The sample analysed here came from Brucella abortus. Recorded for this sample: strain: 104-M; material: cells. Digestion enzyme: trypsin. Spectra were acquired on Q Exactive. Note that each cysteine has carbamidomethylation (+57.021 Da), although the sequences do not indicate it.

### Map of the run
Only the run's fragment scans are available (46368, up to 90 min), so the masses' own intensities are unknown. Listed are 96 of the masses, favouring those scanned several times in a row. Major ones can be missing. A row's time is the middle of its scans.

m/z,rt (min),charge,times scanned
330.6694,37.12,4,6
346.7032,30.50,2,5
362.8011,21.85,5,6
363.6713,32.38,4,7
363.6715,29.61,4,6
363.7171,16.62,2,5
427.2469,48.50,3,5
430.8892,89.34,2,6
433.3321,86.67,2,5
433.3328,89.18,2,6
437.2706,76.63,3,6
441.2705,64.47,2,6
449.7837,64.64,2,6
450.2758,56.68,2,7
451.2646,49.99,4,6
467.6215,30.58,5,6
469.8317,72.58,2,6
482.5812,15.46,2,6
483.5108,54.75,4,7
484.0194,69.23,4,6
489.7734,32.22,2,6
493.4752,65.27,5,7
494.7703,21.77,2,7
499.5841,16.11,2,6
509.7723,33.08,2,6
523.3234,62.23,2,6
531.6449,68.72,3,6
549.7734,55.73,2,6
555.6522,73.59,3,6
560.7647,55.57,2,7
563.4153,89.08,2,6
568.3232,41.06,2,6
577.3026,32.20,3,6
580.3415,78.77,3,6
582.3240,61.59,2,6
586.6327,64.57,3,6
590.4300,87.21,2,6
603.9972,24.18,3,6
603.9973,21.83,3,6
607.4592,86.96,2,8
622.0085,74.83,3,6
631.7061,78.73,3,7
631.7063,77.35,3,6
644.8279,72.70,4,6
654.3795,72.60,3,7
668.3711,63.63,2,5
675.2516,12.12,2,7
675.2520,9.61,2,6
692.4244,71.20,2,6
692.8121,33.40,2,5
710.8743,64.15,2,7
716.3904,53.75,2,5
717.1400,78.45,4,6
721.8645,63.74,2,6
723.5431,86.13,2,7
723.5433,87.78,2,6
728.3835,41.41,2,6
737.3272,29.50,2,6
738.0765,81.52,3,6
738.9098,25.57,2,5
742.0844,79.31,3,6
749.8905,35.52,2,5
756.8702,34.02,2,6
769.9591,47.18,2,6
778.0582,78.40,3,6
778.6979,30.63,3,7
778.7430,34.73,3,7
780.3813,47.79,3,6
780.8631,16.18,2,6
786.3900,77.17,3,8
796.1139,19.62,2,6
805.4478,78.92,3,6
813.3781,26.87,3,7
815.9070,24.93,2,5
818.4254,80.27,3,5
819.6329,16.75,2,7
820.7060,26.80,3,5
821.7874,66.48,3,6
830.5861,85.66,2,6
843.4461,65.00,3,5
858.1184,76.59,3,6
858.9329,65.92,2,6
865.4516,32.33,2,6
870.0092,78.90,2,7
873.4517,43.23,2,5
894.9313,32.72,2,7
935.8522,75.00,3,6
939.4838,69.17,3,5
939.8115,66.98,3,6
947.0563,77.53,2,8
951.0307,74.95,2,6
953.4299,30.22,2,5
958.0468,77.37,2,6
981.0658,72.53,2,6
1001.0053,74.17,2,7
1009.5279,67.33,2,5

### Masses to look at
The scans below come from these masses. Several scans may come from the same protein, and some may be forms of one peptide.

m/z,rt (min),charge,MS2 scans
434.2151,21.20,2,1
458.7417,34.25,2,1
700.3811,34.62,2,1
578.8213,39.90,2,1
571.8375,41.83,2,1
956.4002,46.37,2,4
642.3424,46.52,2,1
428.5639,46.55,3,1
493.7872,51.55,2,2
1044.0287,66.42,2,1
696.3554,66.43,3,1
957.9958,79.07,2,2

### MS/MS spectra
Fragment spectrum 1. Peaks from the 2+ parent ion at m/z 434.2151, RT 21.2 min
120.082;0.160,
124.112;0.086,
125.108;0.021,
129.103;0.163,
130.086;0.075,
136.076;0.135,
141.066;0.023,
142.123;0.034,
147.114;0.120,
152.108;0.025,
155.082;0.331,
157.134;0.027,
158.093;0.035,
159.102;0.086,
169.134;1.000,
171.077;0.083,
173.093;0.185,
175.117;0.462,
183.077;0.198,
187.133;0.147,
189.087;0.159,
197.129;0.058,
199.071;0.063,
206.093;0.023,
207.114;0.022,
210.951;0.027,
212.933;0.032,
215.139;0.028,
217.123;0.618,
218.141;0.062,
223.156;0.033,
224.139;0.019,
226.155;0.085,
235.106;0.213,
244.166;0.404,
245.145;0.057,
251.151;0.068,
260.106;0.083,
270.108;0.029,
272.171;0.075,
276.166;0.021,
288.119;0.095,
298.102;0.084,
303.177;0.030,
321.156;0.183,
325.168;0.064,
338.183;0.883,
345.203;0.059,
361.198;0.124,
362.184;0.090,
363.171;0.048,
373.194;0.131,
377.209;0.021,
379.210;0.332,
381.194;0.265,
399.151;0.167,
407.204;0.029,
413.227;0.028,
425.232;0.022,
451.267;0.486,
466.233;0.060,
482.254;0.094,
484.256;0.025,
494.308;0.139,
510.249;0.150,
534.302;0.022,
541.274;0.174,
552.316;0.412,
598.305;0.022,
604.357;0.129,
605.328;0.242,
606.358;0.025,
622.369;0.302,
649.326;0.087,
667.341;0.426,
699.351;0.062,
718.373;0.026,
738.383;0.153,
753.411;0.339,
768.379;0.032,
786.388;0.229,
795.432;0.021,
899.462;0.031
Fragment ions: 175.117 = y1 | 338.183 = y2 | 451.267 = y3 | 552.316 = y4 | 667.341 = y5 | 738.383 = y6 | 158.093 = y1-NH3 | 321.156 = y2-NH3 | 534.302 = y4-H2O | 649.326 = y5-H2O | 325.168 = y5-H2O^2 | 183.077 = b2-H2O | 298.102 = b3-H2O | 399.151 = b4-H2O | 173.093 = a2 | 288.119 = a3 | 136.076 = Imm-Y
Peptide: EADTIYR, probability 99%
From: DNA-binding response regulator (BruAb1_0631, Q57EC8)
Probable second peptide in the scan: LTDALSTNAHTR (3+, m/z 433.89): 215.139 = b2 | 276.166 = y2 | 413.227 = y3 | 598.305 = y5 | 699.351 = y6 | 786.388 = y7

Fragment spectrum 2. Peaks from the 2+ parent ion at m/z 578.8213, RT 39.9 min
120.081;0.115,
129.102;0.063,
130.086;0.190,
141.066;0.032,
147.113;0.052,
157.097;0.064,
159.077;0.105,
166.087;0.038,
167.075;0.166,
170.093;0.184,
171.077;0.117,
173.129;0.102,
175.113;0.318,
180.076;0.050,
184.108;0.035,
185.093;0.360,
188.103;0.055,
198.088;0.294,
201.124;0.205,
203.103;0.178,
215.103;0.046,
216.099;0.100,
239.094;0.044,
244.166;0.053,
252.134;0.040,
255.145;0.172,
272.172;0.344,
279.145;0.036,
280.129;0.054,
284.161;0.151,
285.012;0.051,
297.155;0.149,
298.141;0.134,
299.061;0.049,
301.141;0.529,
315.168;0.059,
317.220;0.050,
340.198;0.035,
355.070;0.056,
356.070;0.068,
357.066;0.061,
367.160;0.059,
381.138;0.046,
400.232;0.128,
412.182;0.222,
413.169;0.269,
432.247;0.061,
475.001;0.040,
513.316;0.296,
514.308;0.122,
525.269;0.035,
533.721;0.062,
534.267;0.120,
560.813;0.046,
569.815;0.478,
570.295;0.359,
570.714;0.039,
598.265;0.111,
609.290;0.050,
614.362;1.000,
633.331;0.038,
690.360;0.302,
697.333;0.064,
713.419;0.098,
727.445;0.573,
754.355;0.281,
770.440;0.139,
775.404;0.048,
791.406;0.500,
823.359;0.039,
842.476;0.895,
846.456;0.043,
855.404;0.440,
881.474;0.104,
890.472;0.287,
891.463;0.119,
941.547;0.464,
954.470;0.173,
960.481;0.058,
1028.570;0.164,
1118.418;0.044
Fragment ions: 272.172 = y2 | 400.232 = y3 | 513.316 = y4 | 614.362 = y5 | 727.445 = y6 | 842.476 = y7 | 941.547 = y8 | 1028.570 = y9 | 216.099 = b2 | 315.168 = b3 | 255.145 = y2-NH3 | 198.088 = b2-H2O | 297.155 = b3-H2O | 298.141 = b3-NH3 | 412.182 = b4-H2O | 413.169 = b4-NH3 | 525.269 = b5-H2O | 188.103 = a2 | 569.815 = prec-H2O^2 | 215.103 = internal-VD
Peptide: QSVDITLQPR, probability 99%
From: DNA-binding response regulator (BruAb1_0631, Q57EC8)

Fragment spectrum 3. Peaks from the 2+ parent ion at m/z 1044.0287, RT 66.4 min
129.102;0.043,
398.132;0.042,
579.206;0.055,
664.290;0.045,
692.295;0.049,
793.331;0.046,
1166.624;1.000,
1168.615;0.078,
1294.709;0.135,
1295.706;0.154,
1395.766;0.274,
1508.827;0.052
Fragment ions: 1166.624 = y10 | 1294.709 = y11 | 1395.766 = y12 | 1508.827 = y13 | 579.206 = b6 | 692.295 = b7 | 793.331 = b8 | 398.132 = b5-H2O | 1295.706 = y11 M+1
Peptide: AGGDDYLTKPYAFSELLAR, probability 60%
From: DNA-binding response regulator (BruAb1_0631, Q57EC8), if the peptide is right

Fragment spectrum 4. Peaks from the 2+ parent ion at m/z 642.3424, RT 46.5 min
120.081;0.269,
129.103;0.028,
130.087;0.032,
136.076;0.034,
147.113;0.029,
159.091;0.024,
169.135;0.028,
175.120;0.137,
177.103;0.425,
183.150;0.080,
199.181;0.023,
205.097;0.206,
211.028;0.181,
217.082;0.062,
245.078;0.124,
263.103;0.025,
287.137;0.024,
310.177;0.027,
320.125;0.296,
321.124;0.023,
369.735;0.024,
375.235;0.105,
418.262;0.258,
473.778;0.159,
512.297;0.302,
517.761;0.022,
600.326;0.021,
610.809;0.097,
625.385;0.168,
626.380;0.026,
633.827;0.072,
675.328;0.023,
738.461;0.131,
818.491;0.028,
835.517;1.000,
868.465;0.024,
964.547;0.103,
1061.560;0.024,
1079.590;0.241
Fragment ions: 175.120 = y1 | 375.235 = y3 | 512.297 = y4 | 625.385 = y5 | 738.461 = y6 | 369.735 = y6^2 | 835.517 = y7 | 418.262 = y7^2 | 964.547 = y8 | 1079.590 = y9 | 205.097 = b2 | 320.125 = b3 | 818.491 = y7-NH3 | 473.778 = y8-H2O^2 | 1061.560 = y9-H2O | 177.103 = a2 | 633.827 = prec-NH3^2 | 217.082 = internal-DE-CO | 245.078 = internal-DE | 263.103 = internal-FD | 120.081 = Imm-F
Peptide: GFDEPLLHTVR, probability 99%
From: DNA-binding response regulator (BruAb1_0631, Q57EC8)

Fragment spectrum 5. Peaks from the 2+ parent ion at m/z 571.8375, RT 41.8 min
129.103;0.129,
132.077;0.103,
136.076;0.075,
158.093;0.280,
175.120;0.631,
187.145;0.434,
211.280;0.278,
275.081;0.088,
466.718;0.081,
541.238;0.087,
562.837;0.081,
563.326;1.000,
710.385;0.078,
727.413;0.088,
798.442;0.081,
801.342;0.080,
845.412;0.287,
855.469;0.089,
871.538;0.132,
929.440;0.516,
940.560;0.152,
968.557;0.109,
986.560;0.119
Fragment ions: 175.120 = y1 | 871.538 = y9 | 986.560 = y10 | 727.413 = b7 | 798.442 = b8 | 855.469 = b9 | 968.557 = b10 | 158.093 = y1-NH3 | 710.385 = b7-NH3 | 940.560 = a10 | 562.837 = prec-H2O^2 | 563.326 = prec-NH3^2
Peptide: RDGLSVVAGLR, probability 99%
From: DNA-binding response regulator (BruAb1_0631, Q57EC8)

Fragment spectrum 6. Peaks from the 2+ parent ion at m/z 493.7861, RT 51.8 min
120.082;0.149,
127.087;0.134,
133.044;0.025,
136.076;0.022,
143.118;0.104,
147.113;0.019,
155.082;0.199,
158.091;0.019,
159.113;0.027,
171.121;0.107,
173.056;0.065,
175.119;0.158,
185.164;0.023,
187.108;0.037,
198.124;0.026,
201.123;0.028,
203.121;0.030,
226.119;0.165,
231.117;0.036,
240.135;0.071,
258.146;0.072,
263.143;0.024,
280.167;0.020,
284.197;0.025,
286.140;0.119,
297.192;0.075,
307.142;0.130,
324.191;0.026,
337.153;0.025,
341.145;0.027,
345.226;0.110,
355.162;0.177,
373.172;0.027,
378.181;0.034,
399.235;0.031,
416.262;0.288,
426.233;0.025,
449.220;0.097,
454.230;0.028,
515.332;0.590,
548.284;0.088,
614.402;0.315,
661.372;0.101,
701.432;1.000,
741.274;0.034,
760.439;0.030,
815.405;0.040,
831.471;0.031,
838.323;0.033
Fragment ions: 175.119 = y1 | 345.226 = y3 | 416.262 = y4 | 515.332 = y5 | 614.402 = y6 | 701.432 = y7 | 173.056 = b2 | 286.140 = b3 | 373.172 = b4 | 158.091 = y1-NH3 | 399.235 = y4-NH3 | 355.162 = b4-H2O | 454.230 = b5-H2O | 258.146 = a3 | 159.113 = internal-SV-CO | 187.108 = internal-SV | 201.123 = internal-LS
Peptide: DGLSVVAGLR, probability 99%
From: DNA-binding response regulator (BruAb1_0631, Q57EC8)

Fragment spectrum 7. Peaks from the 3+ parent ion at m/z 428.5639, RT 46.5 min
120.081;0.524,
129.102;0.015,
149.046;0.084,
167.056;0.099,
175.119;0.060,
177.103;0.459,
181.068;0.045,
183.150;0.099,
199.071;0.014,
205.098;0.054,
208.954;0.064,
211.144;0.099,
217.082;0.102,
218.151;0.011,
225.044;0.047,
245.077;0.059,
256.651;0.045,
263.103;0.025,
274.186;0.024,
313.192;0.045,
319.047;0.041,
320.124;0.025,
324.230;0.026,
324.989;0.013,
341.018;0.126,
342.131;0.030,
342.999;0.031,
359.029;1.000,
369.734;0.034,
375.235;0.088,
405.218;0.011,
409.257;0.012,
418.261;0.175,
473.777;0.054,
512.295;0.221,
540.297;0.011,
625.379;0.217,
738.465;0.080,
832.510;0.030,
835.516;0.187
The same neutral mass as scan 4, at another charge and at about the same time. The peaks in common include that scan's y1, y3, y4, y5, y6, y6^2, y7 and y7^2.
Fragment ions: 175.119 = y1 | 274.186 = y2 | 375.235 = y3 | 512.295 = y4 | 256.651 = y4^2 | 625.379 = y5 | 313.192 = y5^2 | 738.465 = y6 | 369.734 = y6^2 | 835.516 = y7 | 418.261 = y7^2 | 540.297 = y9^2 | 205.098 = b2 | 320.124 = b3 | 409.257 = y7-H2O^2 | 473.777 = y8-H2O^2 | 177.103 = a2 | 183.150 = internal-PL-CO | 211.144 = internal-PL | 217.082 = internal-DE-CO | 245.077 = internal-DE | 263.103 = internal-FD | 324.230 = internal-PLL | 342.131 = internal-DEP | 120.081 = Imm-F
Peptide: GFDEPLLHTVR, probability 99%
From: DNA-binding response regulator (BruAb1_0631, Q57EC8)

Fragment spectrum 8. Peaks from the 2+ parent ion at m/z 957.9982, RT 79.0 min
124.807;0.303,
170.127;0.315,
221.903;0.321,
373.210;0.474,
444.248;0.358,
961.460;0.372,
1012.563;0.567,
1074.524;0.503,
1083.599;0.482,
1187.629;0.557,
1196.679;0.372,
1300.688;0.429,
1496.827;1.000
Fragment ions: 961.460 = y9 | 1074.524 = y10 | 1187.629 = y11 | 1300.688 = y12 | 1496.827 = y14
Peptide: GMETPVLILSALGEVDDR, probability 90%
From: DNA-binding response regulator (BruAb1_0631, Q57EC8)
Probable second peptide in the scan: MSEEELLAGIEGLVAPEK (2+, m/z 957.99): 444.248 = y4 | 1012.563 = y10 | 1083.599 = y11 | 1196.679 = y12

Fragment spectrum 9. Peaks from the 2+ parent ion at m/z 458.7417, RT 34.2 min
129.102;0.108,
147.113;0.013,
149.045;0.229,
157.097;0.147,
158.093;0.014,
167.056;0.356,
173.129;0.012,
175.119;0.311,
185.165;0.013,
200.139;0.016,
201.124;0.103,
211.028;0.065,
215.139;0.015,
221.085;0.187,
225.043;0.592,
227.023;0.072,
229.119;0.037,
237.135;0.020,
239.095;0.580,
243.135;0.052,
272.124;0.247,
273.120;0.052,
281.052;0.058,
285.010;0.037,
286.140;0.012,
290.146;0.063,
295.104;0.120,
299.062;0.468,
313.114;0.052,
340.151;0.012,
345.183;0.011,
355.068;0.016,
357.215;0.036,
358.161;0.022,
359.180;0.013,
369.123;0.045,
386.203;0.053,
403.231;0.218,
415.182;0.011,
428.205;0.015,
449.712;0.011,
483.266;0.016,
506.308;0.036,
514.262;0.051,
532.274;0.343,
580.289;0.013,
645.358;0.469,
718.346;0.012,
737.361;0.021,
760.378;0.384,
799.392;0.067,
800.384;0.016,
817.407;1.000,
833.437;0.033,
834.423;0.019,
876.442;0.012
Fragment ions: 175.119 = y1 | 290.146 = y2 | 403.231 = y3 | 532.274 = y4 | 645.358 = y5 | 760.378 = y6 | 817.407 = y7 | 157.097 = b2 | 272.124 = b3 | 158.093 = y1-NH3 | 273.120 = y2-NH3 | 386.203 = y3-NH3 | 514.262 = y4-H2O | 799.392 = y7-H2O | 800.384 = y7-NH3 | 129.102 = a2 | 201.124 = internal-DL-CO | 215.139 = internal-LE-CO | 229.119 = internal-DL | 243.135 = internal-LE | 286.140 = internal-GDL | 340.151 = internal-DLE-H2O | 358.161 = internal-DLE | 415.182 = internal-GDLE
Peptide: VGDLELDR, probability 99%
From: DNA-binding response regulator (BruAb1_0631, Q57EC8)

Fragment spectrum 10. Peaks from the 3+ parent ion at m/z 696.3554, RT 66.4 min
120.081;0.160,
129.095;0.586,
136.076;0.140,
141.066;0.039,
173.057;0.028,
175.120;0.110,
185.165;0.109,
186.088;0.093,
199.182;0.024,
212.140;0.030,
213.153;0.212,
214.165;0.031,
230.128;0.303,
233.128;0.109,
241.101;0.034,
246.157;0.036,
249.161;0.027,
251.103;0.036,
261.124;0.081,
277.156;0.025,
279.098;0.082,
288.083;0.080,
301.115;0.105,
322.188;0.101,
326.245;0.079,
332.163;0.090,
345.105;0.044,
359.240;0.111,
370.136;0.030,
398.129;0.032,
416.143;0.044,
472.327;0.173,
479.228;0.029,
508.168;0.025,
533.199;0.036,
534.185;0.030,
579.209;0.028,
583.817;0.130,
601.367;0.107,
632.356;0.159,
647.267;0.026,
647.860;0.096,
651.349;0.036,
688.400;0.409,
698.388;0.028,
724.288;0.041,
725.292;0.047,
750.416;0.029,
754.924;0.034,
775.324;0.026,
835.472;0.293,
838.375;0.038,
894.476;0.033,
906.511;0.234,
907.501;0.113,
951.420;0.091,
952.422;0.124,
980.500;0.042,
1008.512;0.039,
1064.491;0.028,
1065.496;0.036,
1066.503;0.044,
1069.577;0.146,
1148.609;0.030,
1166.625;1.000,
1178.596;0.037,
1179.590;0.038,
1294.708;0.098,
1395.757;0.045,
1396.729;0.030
Fragment ions: 175.120 = y1 | 246.157 = y2 | 359.240 = y3 | 472.327 = y4 | 601.367 = y5 | 688.400 = y6 | 835.472 = y7 | 906.511 = y8 | 1069.577 = y9 | 1166.625 = y10 | 583.817 = y10^2 | 1294.708 = y11 | 647.860 = y11^2 | 1395.757 = y12 | 698.388 = y12^2 | 754.924 = y13^2 | 1008.512 = y18^2 | 186.088 = b3 | 301.115 = b4 | 416.143 = b5 | 579.209 = b6 | 1148.609 = y10-H2O | 398.129 = b5-H2O | 775.324 = b8-H2O | 173.057 = internal-GD | 233.128 = internal-PY-CO | 249.161 = internal-YL-CO | 251.103 = internal-DY-CO | 261.124 = internal-PY | 277.156 = internal-YL | 279.098 = internal-DY | 288.083 = internal-GDD | 332.163 = internal-PYA | 345.105 = internal-GGDD | 479.228 = internal-PYAF | 120.081 = Imm-F | 136.076 = Imm-Y
Peptide: AGGDDYLTKPYAFSELLAR, probability 99%
From: DNA-binding response regulator (BruAb1_0631, Q57EC8)

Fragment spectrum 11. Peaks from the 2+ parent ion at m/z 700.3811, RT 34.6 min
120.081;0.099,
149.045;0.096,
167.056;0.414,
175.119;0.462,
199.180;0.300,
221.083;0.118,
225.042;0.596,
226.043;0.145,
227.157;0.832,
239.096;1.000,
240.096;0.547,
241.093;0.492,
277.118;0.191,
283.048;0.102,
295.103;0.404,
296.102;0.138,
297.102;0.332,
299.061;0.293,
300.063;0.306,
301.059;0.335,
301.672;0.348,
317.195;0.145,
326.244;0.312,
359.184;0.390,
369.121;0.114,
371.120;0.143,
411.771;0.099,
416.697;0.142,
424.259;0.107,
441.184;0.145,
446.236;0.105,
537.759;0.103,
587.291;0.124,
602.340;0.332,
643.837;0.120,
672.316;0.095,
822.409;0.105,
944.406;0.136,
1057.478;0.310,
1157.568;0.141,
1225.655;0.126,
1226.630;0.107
Fragment ions: 175.119 = y1 | 317.195 = y3 | 446.236 = y4 | 602.340 = y5 | 359.184 = y6^2 | 416.697 = y7^2 | 537.759 = y9^2 | 587.291 = y10^2 | 643.837 = y11^2 | 326.244 = b3 | 1225.655 = b11 | 944.406 = y8-NH3 | 1057.478 = y9-NH3 | 199.180 = a2
Peptide: ILVIEDDREAAR, probability 99%
From: DNA-binding response regulator (BruAb1_0631, Q57EC8)

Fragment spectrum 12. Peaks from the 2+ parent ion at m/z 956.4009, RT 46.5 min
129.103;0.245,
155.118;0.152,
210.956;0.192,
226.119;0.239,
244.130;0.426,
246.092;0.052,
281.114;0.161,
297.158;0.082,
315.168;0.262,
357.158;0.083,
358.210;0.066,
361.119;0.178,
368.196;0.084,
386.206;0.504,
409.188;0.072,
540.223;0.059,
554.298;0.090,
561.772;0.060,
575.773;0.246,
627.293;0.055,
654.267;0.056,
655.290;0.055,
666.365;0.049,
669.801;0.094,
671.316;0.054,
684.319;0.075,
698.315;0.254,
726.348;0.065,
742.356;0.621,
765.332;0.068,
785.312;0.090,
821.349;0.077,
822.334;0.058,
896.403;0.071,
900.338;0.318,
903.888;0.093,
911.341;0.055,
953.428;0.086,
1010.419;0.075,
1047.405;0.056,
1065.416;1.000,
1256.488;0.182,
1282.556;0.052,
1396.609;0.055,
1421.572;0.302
Fragment ions: none made
Peptide: none found

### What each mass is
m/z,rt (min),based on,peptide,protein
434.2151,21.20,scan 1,EADTIYR,DNA-binding response regulator (Q57EC8)
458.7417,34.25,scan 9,VGDLELDR,DNA-binding response regulator (Q57EC8)
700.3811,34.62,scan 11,ILVIEDDREAAR,DNA-binding response regulator (Q57EC8)
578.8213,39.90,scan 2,QSVDITLQPR,DNA-binding response regulator (Q57EC8)
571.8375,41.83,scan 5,RDGLSVVAGLR,DNA-binding response regulator (Q57EC8)
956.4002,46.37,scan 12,unassigned,-
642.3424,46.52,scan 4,GFDEPLLHTVR,DNA-binding response regulator (Q57EC8)
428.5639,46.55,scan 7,GFDEPLLHTVR,DNA-binding response regulator (Q57EC8)
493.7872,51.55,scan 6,DGLSVVAGLR,DNA-binding response regulator (Q57EC8)
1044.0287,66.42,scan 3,AGGDDYLTKPYAFSELLAR (uncertain),"DNA-binding response regulator (Q57EC8), if the peptide is right"
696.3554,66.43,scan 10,AGGDDYLTKPYAFSELLAR,DNA-binding response regulator (Q57EC8)
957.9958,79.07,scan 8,GMETPVLILSALGEVDDR,DNA-binding response regulator (Q57EC8)

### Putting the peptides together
- Scans 1, 2, 4, 5, 6, 7, 8, 9, 10 and 11: 9 peptides of DNA-binding response regulator (BruAb1_0631, Q57EC8). These scans cover residues 3-14, 57-67, 70-87, 93-111, 123-137, 145-154 and 205-215 of its 235 residues. Scan 3 may belong here too.